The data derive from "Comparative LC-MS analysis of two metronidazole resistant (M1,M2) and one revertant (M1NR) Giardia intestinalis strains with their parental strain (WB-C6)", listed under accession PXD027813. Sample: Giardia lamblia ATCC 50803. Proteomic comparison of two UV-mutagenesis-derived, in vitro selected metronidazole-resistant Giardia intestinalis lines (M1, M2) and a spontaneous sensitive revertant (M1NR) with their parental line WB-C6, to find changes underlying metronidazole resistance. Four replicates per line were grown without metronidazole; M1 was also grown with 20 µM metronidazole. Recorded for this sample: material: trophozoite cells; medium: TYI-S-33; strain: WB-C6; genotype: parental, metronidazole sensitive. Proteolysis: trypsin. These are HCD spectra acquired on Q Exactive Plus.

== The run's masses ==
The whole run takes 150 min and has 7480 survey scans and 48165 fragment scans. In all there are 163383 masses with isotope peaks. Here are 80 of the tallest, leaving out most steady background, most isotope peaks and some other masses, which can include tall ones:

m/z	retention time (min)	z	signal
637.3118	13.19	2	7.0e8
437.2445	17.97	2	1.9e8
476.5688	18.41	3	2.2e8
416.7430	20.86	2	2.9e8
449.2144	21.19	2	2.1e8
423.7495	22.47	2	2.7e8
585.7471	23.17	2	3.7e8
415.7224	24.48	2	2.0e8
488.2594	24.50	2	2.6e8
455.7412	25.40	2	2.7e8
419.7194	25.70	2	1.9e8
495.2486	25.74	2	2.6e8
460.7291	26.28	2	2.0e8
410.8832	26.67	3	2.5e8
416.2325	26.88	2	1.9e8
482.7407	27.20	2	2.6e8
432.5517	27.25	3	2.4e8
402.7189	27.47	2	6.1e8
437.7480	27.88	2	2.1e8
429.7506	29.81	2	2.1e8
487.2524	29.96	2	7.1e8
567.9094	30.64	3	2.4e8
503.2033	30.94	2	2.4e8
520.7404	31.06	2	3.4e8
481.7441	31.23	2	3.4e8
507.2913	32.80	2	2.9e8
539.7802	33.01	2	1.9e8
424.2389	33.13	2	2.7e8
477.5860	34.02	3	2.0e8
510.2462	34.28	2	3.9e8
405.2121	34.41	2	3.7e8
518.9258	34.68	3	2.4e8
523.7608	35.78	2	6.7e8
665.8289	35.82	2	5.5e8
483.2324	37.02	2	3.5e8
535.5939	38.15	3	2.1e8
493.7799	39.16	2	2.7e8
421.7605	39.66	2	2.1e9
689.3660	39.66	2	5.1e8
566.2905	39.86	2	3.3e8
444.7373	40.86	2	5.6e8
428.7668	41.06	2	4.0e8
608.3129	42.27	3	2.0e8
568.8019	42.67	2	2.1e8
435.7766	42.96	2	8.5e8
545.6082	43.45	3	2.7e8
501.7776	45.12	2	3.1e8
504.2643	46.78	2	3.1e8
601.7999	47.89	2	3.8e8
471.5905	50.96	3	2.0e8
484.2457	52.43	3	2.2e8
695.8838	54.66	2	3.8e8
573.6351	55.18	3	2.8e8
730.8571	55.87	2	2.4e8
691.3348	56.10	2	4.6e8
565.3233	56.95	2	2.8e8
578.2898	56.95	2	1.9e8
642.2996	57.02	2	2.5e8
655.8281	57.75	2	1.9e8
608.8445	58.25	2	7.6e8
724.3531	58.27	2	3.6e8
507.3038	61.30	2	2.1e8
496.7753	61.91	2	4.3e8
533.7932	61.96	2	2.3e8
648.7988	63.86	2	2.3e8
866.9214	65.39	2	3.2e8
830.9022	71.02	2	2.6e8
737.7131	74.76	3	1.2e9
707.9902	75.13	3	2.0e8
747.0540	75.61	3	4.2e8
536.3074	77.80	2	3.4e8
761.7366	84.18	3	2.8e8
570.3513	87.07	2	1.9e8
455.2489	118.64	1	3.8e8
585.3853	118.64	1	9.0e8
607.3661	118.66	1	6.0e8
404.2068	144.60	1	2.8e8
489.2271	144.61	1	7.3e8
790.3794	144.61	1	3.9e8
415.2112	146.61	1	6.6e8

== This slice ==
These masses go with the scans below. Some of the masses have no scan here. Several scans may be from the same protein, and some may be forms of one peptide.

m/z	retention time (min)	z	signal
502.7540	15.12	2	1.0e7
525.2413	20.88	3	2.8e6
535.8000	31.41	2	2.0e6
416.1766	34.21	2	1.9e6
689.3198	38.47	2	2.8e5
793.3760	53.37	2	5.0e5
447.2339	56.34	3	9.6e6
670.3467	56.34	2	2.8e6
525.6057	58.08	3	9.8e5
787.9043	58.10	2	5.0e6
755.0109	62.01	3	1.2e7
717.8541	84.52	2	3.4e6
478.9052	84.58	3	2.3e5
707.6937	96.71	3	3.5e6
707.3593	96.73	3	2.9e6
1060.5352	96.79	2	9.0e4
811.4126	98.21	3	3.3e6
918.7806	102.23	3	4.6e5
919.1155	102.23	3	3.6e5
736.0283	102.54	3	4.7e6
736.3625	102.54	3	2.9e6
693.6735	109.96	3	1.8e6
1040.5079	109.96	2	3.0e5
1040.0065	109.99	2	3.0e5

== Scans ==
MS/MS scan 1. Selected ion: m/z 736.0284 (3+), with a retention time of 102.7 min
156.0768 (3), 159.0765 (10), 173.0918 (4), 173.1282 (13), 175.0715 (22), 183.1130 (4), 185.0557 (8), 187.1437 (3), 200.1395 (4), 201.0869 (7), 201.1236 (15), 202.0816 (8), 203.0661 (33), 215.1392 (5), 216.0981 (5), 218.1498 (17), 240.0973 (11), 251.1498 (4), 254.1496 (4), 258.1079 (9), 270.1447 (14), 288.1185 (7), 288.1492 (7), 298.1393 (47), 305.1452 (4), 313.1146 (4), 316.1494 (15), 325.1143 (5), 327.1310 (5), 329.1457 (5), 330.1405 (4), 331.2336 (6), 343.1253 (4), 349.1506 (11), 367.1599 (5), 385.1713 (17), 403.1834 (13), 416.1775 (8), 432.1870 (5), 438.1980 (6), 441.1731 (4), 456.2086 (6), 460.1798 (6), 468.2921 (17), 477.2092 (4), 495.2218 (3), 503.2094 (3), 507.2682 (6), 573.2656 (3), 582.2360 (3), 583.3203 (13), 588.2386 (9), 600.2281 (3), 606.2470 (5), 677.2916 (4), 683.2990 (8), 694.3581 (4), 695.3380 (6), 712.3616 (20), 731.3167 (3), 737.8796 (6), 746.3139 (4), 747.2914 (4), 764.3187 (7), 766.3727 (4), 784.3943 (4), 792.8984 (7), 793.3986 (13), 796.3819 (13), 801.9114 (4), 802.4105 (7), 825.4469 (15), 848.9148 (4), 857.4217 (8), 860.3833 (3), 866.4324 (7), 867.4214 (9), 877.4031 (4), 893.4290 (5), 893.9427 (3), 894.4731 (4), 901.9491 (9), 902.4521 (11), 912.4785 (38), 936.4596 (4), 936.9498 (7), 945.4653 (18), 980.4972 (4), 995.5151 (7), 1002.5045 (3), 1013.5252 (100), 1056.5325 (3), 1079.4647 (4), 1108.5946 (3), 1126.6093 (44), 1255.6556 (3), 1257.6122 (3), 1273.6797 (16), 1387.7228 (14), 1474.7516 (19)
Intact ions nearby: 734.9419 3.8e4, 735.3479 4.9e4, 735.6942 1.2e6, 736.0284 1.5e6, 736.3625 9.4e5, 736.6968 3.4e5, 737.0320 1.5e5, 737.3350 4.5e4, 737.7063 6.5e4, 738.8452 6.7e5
Marked peaks: SA internal 159.0765 | AE-28 internal 173.0918 | a2 175.0715 | b2-18 185.0557 | IT-28 internal 187.1437 | y2-18 200.1395 | AE internal 201.0869 | y2-17 201.1236 | SN internal 202.0816 | b2 203.0661 | IT internal 215.1392 | QS internal 216.0981 | y2 218.1498 | EQ-18 internal 240.0973 | HI internal 251.1498 | EQ internal 258.1079 | SAE internal 288.1185 | b3-18 298.1393 | b3 316.1494 | AEQ internal 329.1457 | QSN internal 330.1405 | y3 331.2336 | SNF internal 349.1506 | b4-18 385.1713 | b4 403.1834 | SAEQ internal 416.1775 | b5-18 456.2086 | y4 468.2921 | QSNF internal 477.2092 | LEDH internal 495.2218 | y9^2 507.2682 | y5 583.3203 | y12^2 694.3581 | y6-17 695.3380 | y6 712.3616 | b7 731.3167 | y13^2 737.8796 | y14-18^2 792.8984 | y14-17^2 793.3986 | y14^2 801.9114 | y14^2+i 802.4105 | y7 825.4469 | y15-18^2 857.4217 | y15^2 866.4324 | y16-17^2 893.4290 | y8-18 894.4731 | y16^2 901.9491 | y16^2+i 902.4521 | y8 912.4785 | y17-18^2 936.4596 | y17-17^2 936.9498 | y17^2 945.4653 | y9-18 995.5151 | y9 1013.5252 | b10 1079.4647 | y10-18 1108.5946 | y10 1126.6093 | y11 1273.6797 | y12 1387.7228 | y13 1474.7516
Sequence: DSLSAEQSNFITSLEDHIAK picked at isotope +1
P(correct): 0.99

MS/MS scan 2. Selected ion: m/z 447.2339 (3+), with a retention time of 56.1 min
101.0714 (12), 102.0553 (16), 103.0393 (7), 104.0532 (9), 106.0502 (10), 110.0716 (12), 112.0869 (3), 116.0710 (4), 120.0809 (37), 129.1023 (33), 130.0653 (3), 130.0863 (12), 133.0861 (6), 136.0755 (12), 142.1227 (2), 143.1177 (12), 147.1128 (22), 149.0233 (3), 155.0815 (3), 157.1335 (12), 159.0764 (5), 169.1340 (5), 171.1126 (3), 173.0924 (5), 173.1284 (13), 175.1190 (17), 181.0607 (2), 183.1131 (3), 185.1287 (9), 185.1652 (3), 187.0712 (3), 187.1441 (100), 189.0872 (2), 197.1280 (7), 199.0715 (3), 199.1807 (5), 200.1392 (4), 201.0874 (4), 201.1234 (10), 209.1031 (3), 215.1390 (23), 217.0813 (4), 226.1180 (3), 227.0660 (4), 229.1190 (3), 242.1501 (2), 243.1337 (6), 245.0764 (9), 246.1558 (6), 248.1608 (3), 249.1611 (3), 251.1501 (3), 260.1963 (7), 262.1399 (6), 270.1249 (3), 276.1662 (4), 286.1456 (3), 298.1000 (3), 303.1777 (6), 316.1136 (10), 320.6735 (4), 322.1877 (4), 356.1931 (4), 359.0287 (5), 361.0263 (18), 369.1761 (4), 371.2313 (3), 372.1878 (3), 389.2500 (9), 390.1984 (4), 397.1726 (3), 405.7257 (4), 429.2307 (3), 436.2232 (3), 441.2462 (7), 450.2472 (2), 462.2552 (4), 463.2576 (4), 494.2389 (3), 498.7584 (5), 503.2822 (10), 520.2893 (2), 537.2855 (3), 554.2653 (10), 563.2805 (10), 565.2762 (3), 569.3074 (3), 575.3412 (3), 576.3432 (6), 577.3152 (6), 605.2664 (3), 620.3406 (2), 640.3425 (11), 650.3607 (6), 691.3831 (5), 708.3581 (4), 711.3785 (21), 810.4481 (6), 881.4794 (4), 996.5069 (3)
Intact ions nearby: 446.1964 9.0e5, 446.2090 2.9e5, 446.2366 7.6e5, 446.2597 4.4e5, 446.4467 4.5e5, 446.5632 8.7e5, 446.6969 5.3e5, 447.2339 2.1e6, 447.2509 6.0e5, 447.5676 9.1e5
Marked peaks: Imm-Q 101.0714 | Imm-E 102.0553 | Imm-H 110.0716 | y1-18 129.1023 | y1-17 130.0863 | y1 147.1128 | a2 187.1441 | b2-18 197.1280 | b2 215.1390 | AVA internal 242.1501 | y2 262.1399 | EDA internal 316.1136 | y5^2 320.6735 | AHL internal 322.1877 | y6^2 356.1931 | y3-18 372.1878 | y3 390.1984 | y7^2 405.7257 | y8^2 441.2462 | AHLQ internal 450.2472 | HLQD internal 494.2389 | y9^2 498.7584 | y4 503.2822 | y10^2 563.2805 | y5 640.3425 | y6 711.3785 | y7 810.4481 | y8 881.4794 | y9 996.5069
Sequence: TLEDAVAHLQDK
P(correct): 0.99

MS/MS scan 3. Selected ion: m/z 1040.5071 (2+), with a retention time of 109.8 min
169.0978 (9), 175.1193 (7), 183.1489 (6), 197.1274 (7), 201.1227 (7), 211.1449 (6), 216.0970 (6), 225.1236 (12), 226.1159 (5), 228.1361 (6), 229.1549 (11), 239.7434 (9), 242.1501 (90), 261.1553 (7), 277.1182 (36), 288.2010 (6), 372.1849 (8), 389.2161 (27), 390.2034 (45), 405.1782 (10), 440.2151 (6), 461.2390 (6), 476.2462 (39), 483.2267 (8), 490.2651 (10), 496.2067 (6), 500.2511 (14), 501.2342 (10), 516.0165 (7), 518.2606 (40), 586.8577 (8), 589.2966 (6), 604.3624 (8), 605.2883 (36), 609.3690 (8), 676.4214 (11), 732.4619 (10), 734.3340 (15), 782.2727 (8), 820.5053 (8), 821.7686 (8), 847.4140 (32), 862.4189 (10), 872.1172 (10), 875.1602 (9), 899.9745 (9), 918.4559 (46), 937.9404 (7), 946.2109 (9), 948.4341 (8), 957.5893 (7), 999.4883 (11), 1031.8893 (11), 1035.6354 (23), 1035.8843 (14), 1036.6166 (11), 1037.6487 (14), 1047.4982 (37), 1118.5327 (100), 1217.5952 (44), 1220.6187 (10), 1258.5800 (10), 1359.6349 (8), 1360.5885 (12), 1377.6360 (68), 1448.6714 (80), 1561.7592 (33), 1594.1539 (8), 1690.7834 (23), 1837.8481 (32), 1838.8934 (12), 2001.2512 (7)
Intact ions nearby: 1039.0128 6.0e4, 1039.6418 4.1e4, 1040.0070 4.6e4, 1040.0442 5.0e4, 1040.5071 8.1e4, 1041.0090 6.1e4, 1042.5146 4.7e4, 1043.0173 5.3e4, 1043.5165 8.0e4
Marked peaks: SQ internal 216.0970 | b2-17 225.1236 | b2 242.1501 | y2 261.1553 | FE internal 277.1182 | b3-17 372.1849 | b3 389.2161 | FEL internal 390.2034 | QFE internal 405.1782 | FELA internal 461.2390 | y4 476.2462 | a4 490.2651 | b4-18 500.2511 | b4-17 501.2342 | b4 518.2606 | y5 605.2883 | y6 734.3340 | y7 847.4140 | b7 862.4189 | y8 918.4559 | y9 1047.4982 | y10 1118.5327 | y11 1217.5952 | y12-18 1359.6349 | y12-17 1360.5885 | y12 1377.6360 | y13 1448.6714 | y14 1561.7592 | b15 1690.7834 | y16 1837.8481
Sequence: LQFELAC[+57.0215]VAEALEESQNK picked at isotope +1
P(correct): 0.99

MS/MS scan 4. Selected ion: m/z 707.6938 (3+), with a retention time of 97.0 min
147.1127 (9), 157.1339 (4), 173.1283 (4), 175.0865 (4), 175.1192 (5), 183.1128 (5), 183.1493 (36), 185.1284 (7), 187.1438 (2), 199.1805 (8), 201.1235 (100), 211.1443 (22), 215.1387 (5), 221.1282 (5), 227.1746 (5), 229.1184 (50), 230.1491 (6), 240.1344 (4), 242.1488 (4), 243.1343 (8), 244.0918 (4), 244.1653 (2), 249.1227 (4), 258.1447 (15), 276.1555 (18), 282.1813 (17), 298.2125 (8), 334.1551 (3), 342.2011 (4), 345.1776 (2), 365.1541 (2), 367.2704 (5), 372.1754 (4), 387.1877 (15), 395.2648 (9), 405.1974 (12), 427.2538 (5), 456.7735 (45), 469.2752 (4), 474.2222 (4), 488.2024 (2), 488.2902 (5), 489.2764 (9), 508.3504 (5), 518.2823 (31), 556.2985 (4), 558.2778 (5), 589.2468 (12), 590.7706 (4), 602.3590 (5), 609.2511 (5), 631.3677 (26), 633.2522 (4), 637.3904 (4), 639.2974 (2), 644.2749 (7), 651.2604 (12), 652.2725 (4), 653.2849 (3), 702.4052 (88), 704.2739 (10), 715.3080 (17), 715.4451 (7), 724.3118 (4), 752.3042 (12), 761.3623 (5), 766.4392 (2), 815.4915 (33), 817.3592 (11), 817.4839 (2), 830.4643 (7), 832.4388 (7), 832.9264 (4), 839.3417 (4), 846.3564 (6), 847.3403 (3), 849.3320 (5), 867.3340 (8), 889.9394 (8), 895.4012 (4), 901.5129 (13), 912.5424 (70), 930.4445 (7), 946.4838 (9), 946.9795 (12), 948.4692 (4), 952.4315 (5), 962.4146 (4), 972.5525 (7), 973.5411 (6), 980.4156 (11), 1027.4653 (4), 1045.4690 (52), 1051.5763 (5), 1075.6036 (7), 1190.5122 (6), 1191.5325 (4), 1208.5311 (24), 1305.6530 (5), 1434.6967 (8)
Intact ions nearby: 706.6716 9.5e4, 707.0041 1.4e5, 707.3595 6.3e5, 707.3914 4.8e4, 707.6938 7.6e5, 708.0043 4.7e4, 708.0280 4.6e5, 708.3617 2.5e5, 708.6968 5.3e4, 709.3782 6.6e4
Marked peaks: y1 147.1127 | IA-28 internal 157.1339 | PI-28 internal 183.1493 | IA internal 185.1284 | LL-28 internal 199.1805 | a2 201.1235 | PI internal 211.1443 | LE-28 internal 215.1387 | LL internal 227.1746 | b2 229.1184 | TK internal 230.1491 | LE internal 243.1343 | y2-18 258.1447 | y2 276.1555 | PIA internal 282.1813 | IAI internal 298.2125 | b3 342.2011 | DTK internal 345.1776 | LEE internal 372.1754 | y3-18 387.1877 | PIAI internal 395.2648 | y3 405.1974 | AILE internal 427.2538 | y8^2 456.7735 | DTKE internal 474.2222 | KEDD internal 488.2024 | PIAIL internal 508.3504 | y4 518.2823 | b5 558.2778 | y5 631.3677 | PIAILE internal 637.3904 | y6 702.4052 | y7 815.4915 | y15^2 889.9394 | y8 912.5424 | b8 930.4445 | y16^2 946.4838 | y16^2+i 946.9795 | b9-18 1027.4653 | b9 1045.4690 | y9 1075.6036 | b10-18 1190.5122 | b10 1208.5311 | y11 1305.6530 | y12 1434.6967
Sequence: DLLDTKEDDYPIAILEEK picked at isotope +1
P(correct): 0.99

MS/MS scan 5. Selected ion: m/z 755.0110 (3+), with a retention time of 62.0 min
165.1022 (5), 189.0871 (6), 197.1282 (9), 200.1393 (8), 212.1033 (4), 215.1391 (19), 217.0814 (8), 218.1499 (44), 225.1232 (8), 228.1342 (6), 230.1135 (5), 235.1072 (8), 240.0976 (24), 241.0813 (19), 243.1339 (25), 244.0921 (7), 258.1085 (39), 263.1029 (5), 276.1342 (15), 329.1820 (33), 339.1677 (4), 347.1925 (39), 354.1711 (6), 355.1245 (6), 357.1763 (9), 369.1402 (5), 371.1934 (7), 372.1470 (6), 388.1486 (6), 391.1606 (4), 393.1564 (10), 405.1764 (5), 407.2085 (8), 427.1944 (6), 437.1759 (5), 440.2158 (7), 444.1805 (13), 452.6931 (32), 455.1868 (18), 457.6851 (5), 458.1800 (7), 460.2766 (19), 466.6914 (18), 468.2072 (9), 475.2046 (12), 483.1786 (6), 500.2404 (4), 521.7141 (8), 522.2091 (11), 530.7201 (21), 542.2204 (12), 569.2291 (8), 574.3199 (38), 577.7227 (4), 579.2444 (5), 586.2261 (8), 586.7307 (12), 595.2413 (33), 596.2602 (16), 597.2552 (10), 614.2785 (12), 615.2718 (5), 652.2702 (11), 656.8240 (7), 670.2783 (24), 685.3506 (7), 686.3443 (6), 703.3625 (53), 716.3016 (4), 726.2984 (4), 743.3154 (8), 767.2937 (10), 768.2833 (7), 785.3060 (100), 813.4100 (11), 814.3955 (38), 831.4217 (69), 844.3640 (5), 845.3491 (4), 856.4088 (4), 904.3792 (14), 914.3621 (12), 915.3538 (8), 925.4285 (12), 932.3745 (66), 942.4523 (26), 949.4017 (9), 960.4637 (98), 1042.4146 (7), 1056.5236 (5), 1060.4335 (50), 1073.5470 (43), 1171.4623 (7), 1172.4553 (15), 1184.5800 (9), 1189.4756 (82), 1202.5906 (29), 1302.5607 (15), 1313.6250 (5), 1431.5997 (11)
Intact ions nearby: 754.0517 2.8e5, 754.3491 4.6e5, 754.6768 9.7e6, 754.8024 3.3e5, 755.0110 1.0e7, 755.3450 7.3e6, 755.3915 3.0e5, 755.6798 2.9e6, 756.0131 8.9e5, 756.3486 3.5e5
Marked peaks: a2 189.0871 | y2-18 200.1393 | EL-28 internal 215.1391 | b2 217.0814 | y2 218.1499 | EL-18 internal 225.1232 | NI internal 228.1342 | QE-28 internal 230.1135 | DF-28 internal 235.1072 | QE-18 internal 240.0976 | EL internal 243.1339 | QD internal 244.0921 | QE internal 258.1085 | DF internal 263.1029 | FQ internal 276.1342 | y3-18 329.1820 | ENI-18 internal 339.1677 | y3 347.1925 | ENI internal 357.1763 | QEL internal 371.1934 | QDF internal 391.1606 | b7^2 393.1564 | FQE internal 405.1764 | y7-18^2 407.2085 | a4 427.1944 | b4-18 437.1759 | b4 455.1868 | b8-18^2 457.6851 | b8-17^2 458.1800 | y4 460.2766 | b8^2 466.6914 | b9-18^2 521.7141 | b9-17^2 522.2091 | b9^2 530.7201 | b5 542.2204 | y5 574.3199 | b10-17^2 586.7307 | b10^2 595.2413 | b6-18 652.2702 | y11-18^2 656.8240 | b6 670.2783 | y6-18 685.3506 | y6 703.3625 | b12^2 716.3016 | b7-18 767.2937 | b7-17 768.2833 | b7 785.3060 | y7-18 813.4100 | y7-17 814.3955 | y7 831.4217 | a8 904.3792 | b8-18 914.3621 | b8-17 915.3538 | b8 932.3745 | y8-18 942.4523 | y8 960.4637 | b9-18 1042.4146 | y9-17 1056.5236 | b9 1060.4335 | y9 1073.5470 | b10-18 1171.4623 | b10-17 1172.4553 | y10-18 1184.5800 | b10 1189.4756 | y10 1202.5906 | b11 1302.5607 | y11-17 1313.6250 | b12 1431.5997
Sequence: DTTHSQDFQELEQENIEAK picked at isotope +1
P(correct): 0.99

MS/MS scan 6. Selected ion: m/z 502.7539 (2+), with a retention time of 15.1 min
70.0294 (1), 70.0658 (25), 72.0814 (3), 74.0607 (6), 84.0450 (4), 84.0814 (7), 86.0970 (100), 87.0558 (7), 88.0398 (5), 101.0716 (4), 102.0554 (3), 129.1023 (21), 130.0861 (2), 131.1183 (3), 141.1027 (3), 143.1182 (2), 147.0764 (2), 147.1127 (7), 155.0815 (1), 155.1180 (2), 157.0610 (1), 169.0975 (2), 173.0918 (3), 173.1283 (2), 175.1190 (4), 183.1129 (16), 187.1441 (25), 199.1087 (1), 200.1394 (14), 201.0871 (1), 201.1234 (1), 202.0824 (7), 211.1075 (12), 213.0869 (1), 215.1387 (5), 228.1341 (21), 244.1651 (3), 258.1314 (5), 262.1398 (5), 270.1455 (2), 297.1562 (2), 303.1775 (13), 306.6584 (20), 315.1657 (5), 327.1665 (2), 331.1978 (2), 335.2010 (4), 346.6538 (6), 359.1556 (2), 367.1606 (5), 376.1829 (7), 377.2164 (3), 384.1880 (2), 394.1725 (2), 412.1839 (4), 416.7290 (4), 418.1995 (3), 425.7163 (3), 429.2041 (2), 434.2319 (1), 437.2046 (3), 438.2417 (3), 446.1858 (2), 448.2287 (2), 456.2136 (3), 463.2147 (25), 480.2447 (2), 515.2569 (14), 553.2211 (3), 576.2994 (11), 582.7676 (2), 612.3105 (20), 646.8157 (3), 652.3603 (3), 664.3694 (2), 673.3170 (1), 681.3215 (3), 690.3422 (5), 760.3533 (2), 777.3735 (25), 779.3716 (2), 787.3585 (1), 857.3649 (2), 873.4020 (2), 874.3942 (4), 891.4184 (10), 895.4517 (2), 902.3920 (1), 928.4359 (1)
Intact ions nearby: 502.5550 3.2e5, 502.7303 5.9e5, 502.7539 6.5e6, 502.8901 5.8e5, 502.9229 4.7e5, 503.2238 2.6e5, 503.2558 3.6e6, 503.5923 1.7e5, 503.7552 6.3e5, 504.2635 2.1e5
Marked peaks: Imm-K-17 84.0814 | Imm-L/I 86.0970 | Imm-N 87.0558 | Imm-D 88.0398 | y1-18 129.1023 | y1-17 130.0861 | y1 147.1127 | IS-28 internal 173.1283 | IS-18 internal 183.1129 | a2 200.1394 | IS internal 201.1234 | NS internal 202.0824 | b2-17 211.1075 | b2 228.1341 | y2 262.1398 | b3-18 297.1562 | b3 315.1657 | y3-17 359.1556 | y3 376.1829 | b4-17 412.1839 | y8-18^2 437.2046 | y4-17 446.1858 | y4 463.2147 | y5 576.2994 | y6-17 673.3170 | y6 690.3422 | y7-17 760.3533 | y7 777.3735 | y8-18 873.4020 | y8-17 874.3942 | y8 891.4184
Sequence: LNSNISNDK
P(correct): 0.99

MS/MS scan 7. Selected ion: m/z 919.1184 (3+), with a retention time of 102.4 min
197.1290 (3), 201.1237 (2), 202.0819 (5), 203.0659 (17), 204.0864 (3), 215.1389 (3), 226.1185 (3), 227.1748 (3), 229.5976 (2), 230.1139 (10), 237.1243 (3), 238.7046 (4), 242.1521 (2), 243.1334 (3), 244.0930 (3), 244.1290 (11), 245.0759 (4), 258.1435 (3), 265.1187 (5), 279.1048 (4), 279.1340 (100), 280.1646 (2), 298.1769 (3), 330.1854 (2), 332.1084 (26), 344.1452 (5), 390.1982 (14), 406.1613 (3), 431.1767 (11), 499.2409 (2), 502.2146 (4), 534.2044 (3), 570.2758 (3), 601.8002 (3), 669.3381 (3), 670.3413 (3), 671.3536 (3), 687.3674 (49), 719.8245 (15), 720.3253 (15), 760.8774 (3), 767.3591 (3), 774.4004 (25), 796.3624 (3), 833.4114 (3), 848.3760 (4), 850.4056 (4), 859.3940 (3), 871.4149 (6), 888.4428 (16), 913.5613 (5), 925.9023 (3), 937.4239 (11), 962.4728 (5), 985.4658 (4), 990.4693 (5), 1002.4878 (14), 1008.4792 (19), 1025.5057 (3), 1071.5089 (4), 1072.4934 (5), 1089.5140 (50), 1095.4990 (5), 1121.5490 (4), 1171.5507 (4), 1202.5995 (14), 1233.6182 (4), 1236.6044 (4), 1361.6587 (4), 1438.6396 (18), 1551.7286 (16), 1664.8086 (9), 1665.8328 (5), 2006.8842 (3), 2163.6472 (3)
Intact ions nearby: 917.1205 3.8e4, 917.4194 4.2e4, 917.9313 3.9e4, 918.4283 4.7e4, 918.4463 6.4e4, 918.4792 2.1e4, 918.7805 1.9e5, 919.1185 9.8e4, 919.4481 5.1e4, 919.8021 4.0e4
Marked peaks: SL internal 201.1237 | SN internal 202.0819 | b2 203.0659 | LL internal 227.1748 | NE internal 244.0930 | DE internal 245.0759 | y2-18 258.1435 | PSL-18 internal 280.1646 | PSL internal 298.1769 | b3 332.1084 | DEV internal 344.1452 | y3 390.1982 | b4 431.1767 | b5 502.2146 | y11^2 601.8002 | y6-17 670.3413 | y6 687.3674 | b13^2 719.8245 | b13^2+i 720.3253 | b14-18^2 767.3591 | y7 774.4004 | y8-17 871.4149 | y8 888.4428 | y17^2 962.4728 | y9-17 985.4658 | b18^2 990.4693 | y9 1002.4878 | y10-18 1071.5089 | y10-17 1072.4934 | y10 1089.5140 | b10 1095.4990 | y11 1202.5995 | b13 1438.6396 | b14 1551.7286 | b15 1664.8086
Sequence: SDEVASLQHQLDDLLSNNSPSLNEK picked at isotope +2
P(correct): 0.99

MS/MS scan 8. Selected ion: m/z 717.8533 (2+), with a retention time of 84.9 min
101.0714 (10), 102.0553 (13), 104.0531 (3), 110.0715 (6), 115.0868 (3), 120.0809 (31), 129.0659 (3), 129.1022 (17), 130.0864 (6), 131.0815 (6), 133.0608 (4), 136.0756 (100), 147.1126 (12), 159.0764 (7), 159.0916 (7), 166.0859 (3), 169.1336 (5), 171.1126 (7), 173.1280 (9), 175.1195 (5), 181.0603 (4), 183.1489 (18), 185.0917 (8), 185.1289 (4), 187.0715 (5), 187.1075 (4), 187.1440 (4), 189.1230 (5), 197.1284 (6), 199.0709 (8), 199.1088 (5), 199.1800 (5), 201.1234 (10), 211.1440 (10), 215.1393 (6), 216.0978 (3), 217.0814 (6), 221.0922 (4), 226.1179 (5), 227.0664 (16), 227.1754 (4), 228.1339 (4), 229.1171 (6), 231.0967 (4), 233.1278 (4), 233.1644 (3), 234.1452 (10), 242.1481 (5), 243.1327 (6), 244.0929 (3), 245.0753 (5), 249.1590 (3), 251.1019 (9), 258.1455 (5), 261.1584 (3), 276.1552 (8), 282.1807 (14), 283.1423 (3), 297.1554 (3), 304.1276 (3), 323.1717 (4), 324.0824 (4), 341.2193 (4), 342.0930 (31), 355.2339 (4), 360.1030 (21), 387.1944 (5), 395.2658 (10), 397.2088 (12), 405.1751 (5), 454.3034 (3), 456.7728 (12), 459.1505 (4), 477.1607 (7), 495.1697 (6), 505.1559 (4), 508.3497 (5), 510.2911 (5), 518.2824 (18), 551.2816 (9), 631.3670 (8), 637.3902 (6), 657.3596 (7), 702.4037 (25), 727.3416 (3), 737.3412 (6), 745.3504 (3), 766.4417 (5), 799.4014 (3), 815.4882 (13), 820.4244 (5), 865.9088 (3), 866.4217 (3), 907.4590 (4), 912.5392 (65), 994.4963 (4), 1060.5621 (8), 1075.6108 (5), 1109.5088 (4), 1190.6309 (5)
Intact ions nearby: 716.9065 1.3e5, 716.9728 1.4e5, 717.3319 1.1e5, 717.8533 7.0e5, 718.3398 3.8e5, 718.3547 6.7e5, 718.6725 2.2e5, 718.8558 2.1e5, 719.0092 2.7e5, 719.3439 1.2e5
Marked peaks: a1 102.0553 | y1-18 129.1022 | y1-17 130.0864 | Imm-Y 136.0756 | y1 147.1126 | PI-28 internal 183.1489 | IA internal 185.1289 | IL-28 internal 199.1800 | PI internal 211.1440 | LE-28 internal 215.1393 | a2 217.0814 | b2-18 227.0664 | IL internal 227.1754 | LE internal 243.1327 | b2 245.0753 | y2-18 258.1455 | y2 276.1552 | PIA internal 282.1807 | b3-18 342.0930 | b3 360.1030 | PIAI internal 395.2658 | y8^2 456.7728 | b4-18 505.1559 | PIAIL internal 508.3497 | y4 518.2824 | y5 631.3670 | PIAILE internal 637.3902 | y6 702.4037 | y7 815.4882 | y8 912.5392 | y9 1075.6108 | y10 1190.6309
Sequence: EDDYPIAILEEK
P(correct): 0.99

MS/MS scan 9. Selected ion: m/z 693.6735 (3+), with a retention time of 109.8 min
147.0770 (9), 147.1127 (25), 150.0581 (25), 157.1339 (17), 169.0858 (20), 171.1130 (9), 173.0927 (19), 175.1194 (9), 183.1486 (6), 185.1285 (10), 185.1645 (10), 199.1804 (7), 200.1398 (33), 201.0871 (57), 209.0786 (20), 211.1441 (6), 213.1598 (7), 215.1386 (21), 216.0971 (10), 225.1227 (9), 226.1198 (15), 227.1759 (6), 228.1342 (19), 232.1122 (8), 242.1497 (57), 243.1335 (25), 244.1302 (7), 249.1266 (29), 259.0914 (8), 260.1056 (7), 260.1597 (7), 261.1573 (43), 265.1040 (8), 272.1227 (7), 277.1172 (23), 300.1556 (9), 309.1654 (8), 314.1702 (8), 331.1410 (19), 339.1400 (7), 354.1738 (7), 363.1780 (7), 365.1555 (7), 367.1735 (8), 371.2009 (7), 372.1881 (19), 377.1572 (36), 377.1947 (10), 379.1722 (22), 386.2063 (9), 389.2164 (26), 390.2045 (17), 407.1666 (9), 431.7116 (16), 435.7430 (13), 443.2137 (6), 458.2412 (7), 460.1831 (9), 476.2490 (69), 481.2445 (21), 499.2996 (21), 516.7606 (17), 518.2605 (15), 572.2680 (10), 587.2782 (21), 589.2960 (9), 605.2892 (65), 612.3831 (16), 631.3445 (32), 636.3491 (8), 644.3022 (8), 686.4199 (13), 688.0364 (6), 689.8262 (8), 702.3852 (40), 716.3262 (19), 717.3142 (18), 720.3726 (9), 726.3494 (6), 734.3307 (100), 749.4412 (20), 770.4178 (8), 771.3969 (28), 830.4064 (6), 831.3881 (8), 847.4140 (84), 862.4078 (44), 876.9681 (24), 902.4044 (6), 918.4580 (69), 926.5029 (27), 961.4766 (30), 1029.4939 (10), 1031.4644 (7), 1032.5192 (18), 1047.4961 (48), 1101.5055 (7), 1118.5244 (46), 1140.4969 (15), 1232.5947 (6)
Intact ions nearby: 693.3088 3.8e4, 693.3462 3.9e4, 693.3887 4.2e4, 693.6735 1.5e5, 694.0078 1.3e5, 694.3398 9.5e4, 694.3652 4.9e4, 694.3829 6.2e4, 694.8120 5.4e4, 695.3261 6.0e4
Marked peaks: y1 147.1127 | LA-28 internal 157.1339 | VA internal 171.1130 | AE-28 internal 173.0927 | LA internal 185.1285 | AE internal 201.0871 | EL-28 internal 215.1386 | SQ internal 216.0971 | b2-17 225.1227 | C[+57.0215]V-28 internal 232.1122 | b2 242.1497 | EL internal 243.1335 | y2-17 244.1302 | EE internal 259.0914 | C[+57.0215]V internal 260.1056 | y2 261.1573 | AEA internal 272.1227 | FE internal 277.1172 | VAE internal 300.1556 | ELA internal 314.1702 | AC[+57.0215]V internal 331.1410 | y3-18 371.2009 | b3-17 372.1881 | b3 389.2164 | FEL internal 390.2045 | EALE internal 443.2137 | y4-18 458.2412 | C[+57.0215]VAE internal 460.1831 | y4 476.2490 | b4 518.2605 | y5-18 587.2782 | y5 605.2892 | b5 631.3445 | b6 702.3852 | y6-18 716.3262 | y6 734.3307 | y7 847.4140 | b7 862.4078 | y8 918.4580 | b8 961.4766 | y9-18 1029.4939 | b9 1032.5192 | y9 1047.4961 | y10-17 1101.5055 | y10 1118.5244 | b11 1232.5947
Sequence: LQFELAC[+57.0215]VAEALEESQNK
P(correct): 0.99

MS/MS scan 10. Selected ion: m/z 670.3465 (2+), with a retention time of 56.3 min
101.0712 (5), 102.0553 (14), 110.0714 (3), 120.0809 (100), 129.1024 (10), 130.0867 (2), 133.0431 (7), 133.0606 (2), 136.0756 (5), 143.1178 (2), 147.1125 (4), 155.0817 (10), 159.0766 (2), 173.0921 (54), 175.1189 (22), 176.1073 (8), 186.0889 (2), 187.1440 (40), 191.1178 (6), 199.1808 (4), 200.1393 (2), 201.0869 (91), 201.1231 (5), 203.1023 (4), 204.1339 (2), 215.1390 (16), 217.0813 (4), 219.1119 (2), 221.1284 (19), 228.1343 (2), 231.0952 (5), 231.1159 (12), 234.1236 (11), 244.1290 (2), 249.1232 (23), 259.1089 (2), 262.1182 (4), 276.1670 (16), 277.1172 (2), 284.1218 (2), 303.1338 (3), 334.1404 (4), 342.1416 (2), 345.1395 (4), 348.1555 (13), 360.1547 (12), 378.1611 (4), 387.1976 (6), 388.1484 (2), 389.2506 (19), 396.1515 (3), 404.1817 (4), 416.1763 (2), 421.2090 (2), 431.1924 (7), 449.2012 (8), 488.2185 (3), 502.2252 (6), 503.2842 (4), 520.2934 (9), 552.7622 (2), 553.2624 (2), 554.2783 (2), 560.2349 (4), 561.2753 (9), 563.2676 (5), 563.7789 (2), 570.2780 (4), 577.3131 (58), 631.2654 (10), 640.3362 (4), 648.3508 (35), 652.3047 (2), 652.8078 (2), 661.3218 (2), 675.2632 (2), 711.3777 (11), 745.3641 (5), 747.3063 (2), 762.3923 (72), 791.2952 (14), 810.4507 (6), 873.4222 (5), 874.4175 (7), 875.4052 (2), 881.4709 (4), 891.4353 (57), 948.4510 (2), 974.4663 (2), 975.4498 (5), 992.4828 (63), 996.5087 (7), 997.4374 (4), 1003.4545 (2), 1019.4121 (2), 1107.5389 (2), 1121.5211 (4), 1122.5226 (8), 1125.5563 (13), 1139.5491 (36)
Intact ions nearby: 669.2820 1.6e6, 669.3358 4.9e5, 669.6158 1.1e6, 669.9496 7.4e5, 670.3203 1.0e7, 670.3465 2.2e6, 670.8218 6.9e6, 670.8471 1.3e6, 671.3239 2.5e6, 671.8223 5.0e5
Same neutral mass as scan 2, in a different charge state and at about the same time. The peaks in common include scan 2's b2, y1, y4, y5, y6, y7, y8 and y9.
Marked peaks: Imm-Q 101.0712 | Imm-E 102.0553 | Imm-H 110.0714 | y1-18 129.1024 | y1-17 130.0867 | y1 147.1125 | a2 187.1440 | b2 215.1390 | y2-18 244.1290 | y4 503.2842 | y10-18^2 554.2783 | y5 640.3362 | y6 711.3777 | y7 810.4507 | y8 881.4709 | y9 996.5087 | y10-18 1107.5389 | y10 1125.5563
Sequence: TLEDAVAHLQDK
P(correct): 0.90
Probably mixed in: AEFTENAGMLTR (2+, m/z 670.32): y1 175.1189 | b2 201.0869 | y2 276.1670 | b3 348.1555 | y3 389.2506 | b4 449.2012 | y4 520.2934 | y5 577.3131 | y6 648.3508 | y7 762.3923 | y8 891.4353 | y9 992.4828 | y10 1139.5491

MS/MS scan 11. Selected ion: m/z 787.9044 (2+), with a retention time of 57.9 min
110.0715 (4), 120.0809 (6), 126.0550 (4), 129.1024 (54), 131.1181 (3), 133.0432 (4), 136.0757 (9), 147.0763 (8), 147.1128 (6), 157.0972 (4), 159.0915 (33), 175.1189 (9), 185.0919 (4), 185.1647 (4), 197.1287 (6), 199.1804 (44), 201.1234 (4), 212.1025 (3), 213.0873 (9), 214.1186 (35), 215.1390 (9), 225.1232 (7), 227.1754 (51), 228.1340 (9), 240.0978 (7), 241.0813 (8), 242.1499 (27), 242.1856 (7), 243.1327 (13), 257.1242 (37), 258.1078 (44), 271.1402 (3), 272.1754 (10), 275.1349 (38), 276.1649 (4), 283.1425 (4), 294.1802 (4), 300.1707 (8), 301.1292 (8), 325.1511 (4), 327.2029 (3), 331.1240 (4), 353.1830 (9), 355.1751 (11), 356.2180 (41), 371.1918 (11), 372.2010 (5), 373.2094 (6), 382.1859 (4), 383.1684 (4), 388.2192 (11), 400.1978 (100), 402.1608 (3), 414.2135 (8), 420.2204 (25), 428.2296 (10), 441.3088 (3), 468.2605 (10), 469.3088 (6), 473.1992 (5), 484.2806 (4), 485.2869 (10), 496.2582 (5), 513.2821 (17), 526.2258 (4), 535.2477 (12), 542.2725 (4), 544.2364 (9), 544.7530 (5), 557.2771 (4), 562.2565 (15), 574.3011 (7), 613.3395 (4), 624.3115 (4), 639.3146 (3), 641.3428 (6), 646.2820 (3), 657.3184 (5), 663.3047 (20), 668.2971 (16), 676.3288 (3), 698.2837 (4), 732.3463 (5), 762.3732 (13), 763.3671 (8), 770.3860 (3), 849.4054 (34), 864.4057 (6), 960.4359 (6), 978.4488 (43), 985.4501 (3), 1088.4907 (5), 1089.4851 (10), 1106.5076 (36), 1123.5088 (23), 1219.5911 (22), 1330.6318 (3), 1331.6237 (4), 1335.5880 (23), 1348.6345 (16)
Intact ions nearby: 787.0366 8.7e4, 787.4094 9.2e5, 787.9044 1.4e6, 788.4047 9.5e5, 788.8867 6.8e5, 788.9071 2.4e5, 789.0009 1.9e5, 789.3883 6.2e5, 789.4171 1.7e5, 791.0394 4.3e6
Marked peaks: y1 175.1189 | a2 199.1804 | b2 227.1754 | y2 276.1649 | ELQ-18 internal 353.1830 | b3 356.2180 | ELQ internal 371.1918 | y4 420.2204 | y5 535.2477 | y10-18^2 544.7530 | y6-17 646.2820 | y6 663.3047 | y7 762.3732 | y8 849.4054 | y9-18 960.4359 | y9 978.4488 | y10-18 1088.4907 | y10-17 1089.4851 | y10 1106.5076 | y11 1219.5911 | y12-18 1330.6318 | y12-18+i 1331.6237 | y12 1348.6345
Sequence: LLELQESVQDGSTR
P(correct): 0.99

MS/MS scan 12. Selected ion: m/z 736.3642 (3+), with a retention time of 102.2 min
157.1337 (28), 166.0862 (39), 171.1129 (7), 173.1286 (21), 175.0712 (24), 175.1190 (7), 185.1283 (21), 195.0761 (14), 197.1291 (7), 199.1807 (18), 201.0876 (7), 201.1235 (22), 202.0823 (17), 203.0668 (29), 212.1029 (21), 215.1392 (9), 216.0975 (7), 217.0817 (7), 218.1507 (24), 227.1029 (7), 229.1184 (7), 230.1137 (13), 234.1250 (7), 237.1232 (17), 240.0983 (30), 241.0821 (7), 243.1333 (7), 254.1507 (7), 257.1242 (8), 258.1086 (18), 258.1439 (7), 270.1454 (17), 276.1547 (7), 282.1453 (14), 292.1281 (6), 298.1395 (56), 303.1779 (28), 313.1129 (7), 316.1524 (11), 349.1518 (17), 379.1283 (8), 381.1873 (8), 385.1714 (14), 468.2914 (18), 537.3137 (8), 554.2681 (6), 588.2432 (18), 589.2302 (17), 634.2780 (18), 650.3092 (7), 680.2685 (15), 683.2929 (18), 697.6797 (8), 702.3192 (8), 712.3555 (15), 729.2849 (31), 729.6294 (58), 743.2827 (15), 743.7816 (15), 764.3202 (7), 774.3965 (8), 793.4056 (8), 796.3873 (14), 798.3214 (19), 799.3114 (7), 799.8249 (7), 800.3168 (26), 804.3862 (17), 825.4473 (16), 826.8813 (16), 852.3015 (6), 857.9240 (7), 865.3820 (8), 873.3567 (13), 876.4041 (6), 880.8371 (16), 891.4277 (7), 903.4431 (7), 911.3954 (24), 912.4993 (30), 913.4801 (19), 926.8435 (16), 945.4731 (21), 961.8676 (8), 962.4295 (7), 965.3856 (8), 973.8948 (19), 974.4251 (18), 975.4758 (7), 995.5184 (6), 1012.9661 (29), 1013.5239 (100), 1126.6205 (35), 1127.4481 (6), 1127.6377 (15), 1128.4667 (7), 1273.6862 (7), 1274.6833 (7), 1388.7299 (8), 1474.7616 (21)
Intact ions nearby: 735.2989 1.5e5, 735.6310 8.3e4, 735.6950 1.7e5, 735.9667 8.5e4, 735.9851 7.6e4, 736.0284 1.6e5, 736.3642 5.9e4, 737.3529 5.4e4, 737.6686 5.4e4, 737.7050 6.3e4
Marked peaks: a2 175.0712 | y2-17 201.1235 | b2 203.0668 | y2 218.1507 | b3-18 298.1395 | b3 316.1524 | SNF internal 349.1518 | b4-18 385.1714 | y4 468.2914 | y6 712.3555 | y14-17^2 793.4056 | y7 825.4473 | y15-17^2 857.9240 | y17^2 945.4731 | y9-18 995.5184 | y9 1013.5239 | y10 1126.6205 | y11 1273.6862 | y11+i 1274.6833 | y13 1474.7616
Sequence: DSLSAEQSNFITSLEDHIAK picked at isotope +2
P(correct): 0.99

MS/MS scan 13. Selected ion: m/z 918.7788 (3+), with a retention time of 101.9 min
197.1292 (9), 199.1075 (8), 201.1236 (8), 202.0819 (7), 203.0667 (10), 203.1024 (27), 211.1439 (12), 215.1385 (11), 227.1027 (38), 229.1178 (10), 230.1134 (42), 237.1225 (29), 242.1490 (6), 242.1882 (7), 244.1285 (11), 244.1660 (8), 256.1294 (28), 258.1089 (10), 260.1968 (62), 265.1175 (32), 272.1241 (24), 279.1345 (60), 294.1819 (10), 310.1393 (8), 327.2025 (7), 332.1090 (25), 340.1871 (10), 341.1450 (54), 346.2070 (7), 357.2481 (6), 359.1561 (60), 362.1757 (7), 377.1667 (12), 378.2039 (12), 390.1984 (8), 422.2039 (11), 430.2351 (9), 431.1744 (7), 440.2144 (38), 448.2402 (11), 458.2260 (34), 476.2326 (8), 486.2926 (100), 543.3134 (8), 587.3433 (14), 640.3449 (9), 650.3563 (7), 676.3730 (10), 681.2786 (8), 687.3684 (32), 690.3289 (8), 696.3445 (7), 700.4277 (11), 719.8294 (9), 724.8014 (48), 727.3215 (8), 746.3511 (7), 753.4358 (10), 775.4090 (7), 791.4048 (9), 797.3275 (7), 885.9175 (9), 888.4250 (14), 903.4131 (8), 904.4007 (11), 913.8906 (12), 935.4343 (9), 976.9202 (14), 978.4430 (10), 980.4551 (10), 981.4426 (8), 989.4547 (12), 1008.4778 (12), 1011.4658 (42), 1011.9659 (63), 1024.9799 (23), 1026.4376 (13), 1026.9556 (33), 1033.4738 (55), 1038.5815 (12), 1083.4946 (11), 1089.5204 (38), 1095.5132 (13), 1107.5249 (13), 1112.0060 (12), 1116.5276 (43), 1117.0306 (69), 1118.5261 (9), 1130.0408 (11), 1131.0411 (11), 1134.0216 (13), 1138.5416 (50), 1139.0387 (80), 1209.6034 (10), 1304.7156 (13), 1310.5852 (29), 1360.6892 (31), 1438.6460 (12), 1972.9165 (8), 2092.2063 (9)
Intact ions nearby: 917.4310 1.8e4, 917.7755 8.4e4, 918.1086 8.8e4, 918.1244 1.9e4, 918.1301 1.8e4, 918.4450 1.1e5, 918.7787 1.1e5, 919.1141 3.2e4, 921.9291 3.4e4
Marked peaks: b2 203.0667 | b3 332.1090 | y3 390.1984 | b4 431.1744 | y6 687.3684 | b13^2 719.8294 | b19-18^2 1024.9799 | y10 1089.5204 | b10 1095.5132 | b21-18^2 1117.0306 | b13 1438.6460
Sequence: SDEVASLQHQLDDLLSNNSPSLNEK picked at isotope +1
P(correct): 0.80

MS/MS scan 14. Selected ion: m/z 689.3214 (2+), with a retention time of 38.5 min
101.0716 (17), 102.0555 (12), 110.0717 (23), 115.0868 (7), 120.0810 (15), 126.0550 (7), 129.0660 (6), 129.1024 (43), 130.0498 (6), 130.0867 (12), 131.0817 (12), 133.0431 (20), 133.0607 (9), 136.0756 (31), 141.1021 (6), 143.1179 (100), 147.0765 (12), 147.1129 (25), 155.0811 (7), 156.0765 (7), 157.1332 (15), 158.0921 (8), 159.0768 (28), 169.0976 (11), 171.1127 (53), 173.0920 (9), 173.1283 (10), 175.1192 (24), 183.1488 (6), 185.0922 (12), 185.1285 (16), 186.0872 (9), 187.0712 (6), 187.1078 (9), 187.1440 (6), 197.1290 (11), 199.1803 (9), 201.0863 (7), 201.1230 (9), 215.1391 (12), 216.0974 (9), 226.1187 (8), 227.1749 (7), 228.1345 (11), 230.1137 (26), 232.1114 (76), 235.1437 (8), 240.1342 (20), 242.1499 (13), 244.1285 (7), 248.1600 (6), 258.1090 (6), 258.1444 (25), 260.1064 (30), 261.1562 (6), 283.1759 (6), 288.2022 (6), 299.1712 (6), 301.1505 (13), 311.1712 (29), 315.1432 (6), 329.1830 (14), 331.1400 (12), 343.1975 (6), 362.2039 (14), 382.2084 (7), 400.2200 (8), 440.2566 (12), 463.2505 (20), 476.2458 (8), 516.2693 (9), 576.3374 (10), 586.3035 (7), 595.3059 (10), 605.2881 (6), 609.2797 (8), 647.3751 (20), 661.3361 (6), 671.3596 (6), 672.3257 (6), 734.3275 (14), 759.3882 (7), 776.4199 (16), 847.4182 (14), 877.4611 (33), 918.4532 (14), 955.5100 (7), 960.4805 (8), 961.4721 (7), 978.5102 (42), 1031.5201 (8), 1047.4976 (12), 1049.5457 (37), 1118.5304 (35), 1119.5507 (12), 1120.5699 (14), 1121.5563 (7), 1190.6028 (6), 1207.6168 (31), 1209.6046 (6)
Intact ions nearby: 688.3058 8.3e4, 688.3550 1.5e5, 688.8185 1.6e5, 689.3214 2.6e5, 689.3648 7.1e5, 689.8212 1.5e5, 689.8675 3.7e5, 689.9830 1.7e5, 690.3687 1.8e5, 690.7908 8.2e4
Relative to scan 9, this peptide measures about 701.37 Da lighter. The peaks in common include that scan's y2, y4, y5, y6, y7, y8, y9 and y10. Shifted by that mass: that scan's b8 to 260.1064 (b2 here), b9 to 331.1400 (b3 here).
Marked peaks: Imm-Q 101.0716 | Imm-E 102.0555 | y1-18 129.1024 | y1-17 130.0867 | a1 133.0431 | y1 147.1129 | a2 232.1114 | y2-17 244.1285 | b2 260.1064 | y2 261.1562 | b3 331.1400 | y4 476.2458 | y5 605.2881 | y6 734.3275 | y7 847.4182 | y8 918.4532 | y9 1047.4976 | y10 1118.5304
Sequence: C[+57.0215]VAEALEESQNK
P(correct): 0.99

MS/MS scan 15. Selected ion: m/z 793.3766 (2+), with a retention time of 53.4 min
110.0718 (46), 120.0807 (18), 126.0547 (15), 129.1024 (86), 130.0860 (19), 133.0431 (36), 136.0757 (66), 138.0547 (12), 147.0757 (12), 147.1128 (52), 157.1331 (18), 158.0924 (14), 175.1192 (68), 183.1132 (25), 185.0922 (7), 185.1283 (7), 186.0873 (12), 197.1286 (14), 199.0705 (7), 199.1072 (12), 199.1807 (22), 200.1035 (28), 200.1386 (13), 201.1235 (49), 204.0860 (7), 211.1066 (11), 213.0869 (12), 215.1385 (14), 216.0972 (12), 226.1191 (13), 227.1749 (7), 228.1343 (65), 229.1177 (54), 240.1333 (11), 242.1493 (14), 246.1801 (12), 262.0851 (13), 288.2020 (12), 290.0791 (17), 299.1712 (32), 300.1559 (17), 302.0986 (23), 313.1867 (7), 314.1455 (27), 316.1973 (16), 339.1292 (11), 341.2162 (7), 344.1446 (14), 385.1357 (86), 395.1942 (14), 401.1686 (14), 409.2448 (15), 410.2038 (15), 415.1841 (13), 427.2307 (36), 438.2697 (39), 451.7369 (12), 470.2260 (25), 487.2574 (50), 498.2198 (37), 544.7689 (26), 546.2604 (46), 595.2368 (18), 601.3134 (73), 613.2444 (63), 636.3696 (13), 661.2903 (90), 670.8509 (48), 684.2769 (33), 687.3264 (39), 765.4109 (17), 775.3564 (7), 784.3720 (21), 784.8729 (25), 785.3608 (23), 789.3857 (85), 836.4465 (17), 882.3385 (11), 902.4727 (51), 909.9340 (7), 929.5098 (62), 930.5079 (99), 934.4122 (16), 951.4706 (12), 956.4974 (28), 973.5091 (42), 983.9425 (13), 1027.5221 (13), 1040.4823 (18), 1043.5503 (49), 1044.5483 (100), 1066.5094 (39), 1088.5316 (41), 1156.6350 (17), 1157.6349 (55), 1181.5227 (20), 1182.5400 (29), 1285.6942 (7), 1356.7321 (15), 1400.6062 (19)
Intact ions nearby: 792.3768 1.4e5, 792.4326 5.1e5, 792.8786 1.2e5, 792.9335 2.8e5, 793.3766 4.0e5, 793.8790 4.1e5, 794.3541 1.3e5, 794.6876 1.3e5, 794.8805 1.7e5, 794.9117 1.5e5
Marked peaks: y1-17 158.0924 | y1 175.1192 | a2 185.0922 | b2 213.0869 | LDA internal 300.1559 | DLD internal 344.1446 | b4 385.1357 | GDLD internal 401.1686 | DLDA internal 415.1841 | y7^2 451.7369 | a5 470.2260 | y8^2 487.2574 | b5 498.2198 | y9^2 544.7689 | y4 546.2604 | b6-18 595.2368 | y10^2 601.3134 | b6 613.2444 | y5 661.2903 | b7 684.2769 | y12^2 687.3264 | prec-18^2 784.3720 | prec-17^2 784.8729 | y6 789.3857 | y7 902.4727 | y8 973.5091 | b10 1040.4823 | y9 1088.5316
Sequence: [-17.0265]-QTGDLDALKDQNER
P(correct): 0.99

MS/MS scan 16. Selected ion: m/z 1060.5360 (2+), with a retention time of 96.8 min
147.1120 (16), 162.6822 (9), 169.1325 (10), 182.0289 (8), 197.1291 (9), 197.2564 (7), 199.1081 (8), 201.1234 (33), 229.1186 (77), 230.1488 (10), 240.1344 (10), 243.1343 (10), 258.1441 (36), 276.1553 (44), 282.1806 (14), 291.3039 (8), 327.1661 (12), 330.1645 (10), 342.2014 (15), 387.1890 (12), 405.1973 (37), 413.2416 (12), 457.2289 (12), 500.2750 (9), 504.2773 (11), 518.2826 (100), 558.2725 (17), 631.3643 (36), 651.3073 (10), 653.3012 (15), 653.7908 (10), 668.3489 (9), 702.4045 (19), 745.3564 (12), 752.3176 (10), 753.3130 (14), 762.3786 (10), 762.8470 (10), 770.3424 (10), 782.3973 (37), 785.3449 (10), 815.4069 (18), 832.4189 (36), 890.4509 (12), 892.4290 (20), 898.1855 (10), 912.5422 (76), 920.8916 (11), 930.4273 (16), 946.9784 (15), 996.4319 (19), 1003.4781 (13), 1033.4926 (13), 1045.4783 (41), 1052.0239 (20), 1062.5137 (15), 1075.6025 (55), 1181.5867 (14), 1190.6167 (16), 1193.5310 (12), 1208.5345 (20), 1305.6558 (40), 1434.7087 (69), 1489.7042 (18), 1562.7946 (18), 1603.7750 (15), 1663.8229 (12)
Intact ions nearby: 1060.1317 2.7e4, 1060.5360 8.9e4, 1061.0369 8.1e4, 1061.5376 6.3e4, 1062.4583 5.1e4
Compared with scan 8, the neutral mass is about 685.37 Da heavier. The peaks in common include scan 8's y1, y2, y4, y5, y6, y8, y9 and y10. Shifted by that mass: scan 8's b2 to 930.4273 (b8 here), b3 to 1045.4783 (b9 here).
Marked peaks: y1 147.1120 | a2 201.1234 | b2 229.1186 | TK internal 230.1488 | LE internal 243.1343 | y2-18 258.1441 | y2 276.1553 | PIA internal 282.1806 | LDT internal 330.1645 | b3 342.2014 | y3-18 387.1890 | y3 405.1973 | b4 457.2289 | y4-18 500.2750 | y4 518.2826 | b5 558.2725 | y5 631.3643 | b11^2 653.3012 | b6-18 668.3489 | y6 702.4045 | b13^2 745.3564 | b7 815.4069 | y14^2 832.4189 | y8 912.5422 | b8 930.4273 | b9 1045.4783 | prec-17^2 1052.0239 | y9 1075.6025 | y10 1190.6167 | b10 1208.5345 | y11 1305.6558 | y12 1434.7087 | b13 1489.7042 | y13 1562.7946 | y14 1663.8229
Sequence: DLLDTKEDDYPIAILEEK
P(correct): 0.99

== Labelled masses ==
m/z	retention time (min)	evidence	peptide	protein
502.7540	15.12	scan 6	LNSNISNDK	Ankyrin repeat protein 3 (A0A644EY11)
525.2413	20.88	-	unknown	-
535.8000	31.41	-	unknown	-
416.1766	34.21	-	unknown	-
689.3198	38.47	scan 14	C[+57.0215]VAEALEESQNK	Ankyrin repeat protein 3 (A0A644EY11)
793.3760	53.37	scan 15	[-17.0265]-QTGDLDALKDQNER	Ankyrin repeat protein 3 (A0A644EY11)
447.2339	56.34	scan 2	TLEDAVAHLQDK	Ankyrin repeat protein 3 (A0A644EY11)
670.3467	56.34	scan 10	TLEDAVAHLQDK	Ankyrin repeat protein 3 (A0A644EY11)
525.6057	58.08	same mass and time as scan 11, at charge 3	LLELQESVQDGSTR	Ankyrin repeat protein 3 (A0A644EY11)
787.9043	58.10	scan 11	LLELQESVQDGSTR	Ankyrin repeat protein 3 (A0A644EY11)
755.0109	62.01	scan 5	DTTHSQDFQELEQENIEAK picked at isotope +1	Ankyrin repeat protein 3 (A0A644EY11)
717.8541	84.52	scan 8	EDDYPIAILEEK	Ankyrin repeat protein 3 (A0A644EY11)
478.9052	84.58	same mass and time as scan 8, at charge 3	EDDYPIAILEEK	Ankyrin repeat protein 3 (A0A644EY11)
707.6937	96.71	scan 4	DLLDTKEDDYPIAILEEK picked at isotope +1	Ankyrin repeat protein 3 (A0A644EY11)
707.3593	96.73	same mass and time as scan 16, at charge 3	DLLDTKEDDYPIAILEEK	Ankyrin repeat protein 3 (A0A644EY11)
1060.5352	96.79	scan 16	DLLDTKEDDYPIAILEEK	Ankyrin repeat protein 3 (A0A644EY11)
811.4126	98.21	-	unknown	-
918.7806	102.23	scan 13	SDEVASLQHQLDDLLSNNSPSLNEK picked at isotope +1 (uncertain)	Ankyrin repeat protein 3 (A0A644EY11), if the peptide is right
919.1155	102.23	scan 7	SDEVASLQHQLDDLLSNNSPSLNEK picked at isotope +2	Ankyrin repeat protein 3 (A0A644EY11)
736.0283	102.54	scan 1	DSLSAEQSNFITSLEDHIAK picked at isotope +1	Ankyrin repeat protein 3 (A0A644EY11)
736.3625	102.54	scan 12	DSLSAEQSNFITSLEDHIAK picked at isotope +2	Ankyrin repeat protein 3 (A0A644EY11)
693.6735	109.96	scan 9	LQFELAC[+57.0215]VAEALEESQNK	Ankyrin repeat protein 3 (A0A644EY11)
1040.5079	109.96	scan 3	LQFELAC[+57.0215]VAEALEESQNK picked at isotope +1	Ankyrin repeat protein 3 (A0A644EY11)
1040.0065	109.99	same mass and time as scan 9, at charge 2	LQFELAC[+57.0215]VAEALEESQNK	Ankyrin repeat protein 3 (A0A644EY11)

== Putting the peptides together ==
- Scans 1, 2, 3, 4, 5, 6, 7, 8, 9, 10, 11, 12, 14, 15 and 16: 11 peptides of Ankyrin repeat protein 3 (GL50803_0061564, A0A644EY11). These scans cover residues 873-886, 896-913, 928-960, 965-985, 995-1032 and 1080-1104 of its 1832 residues. Scan 13 may belong here too.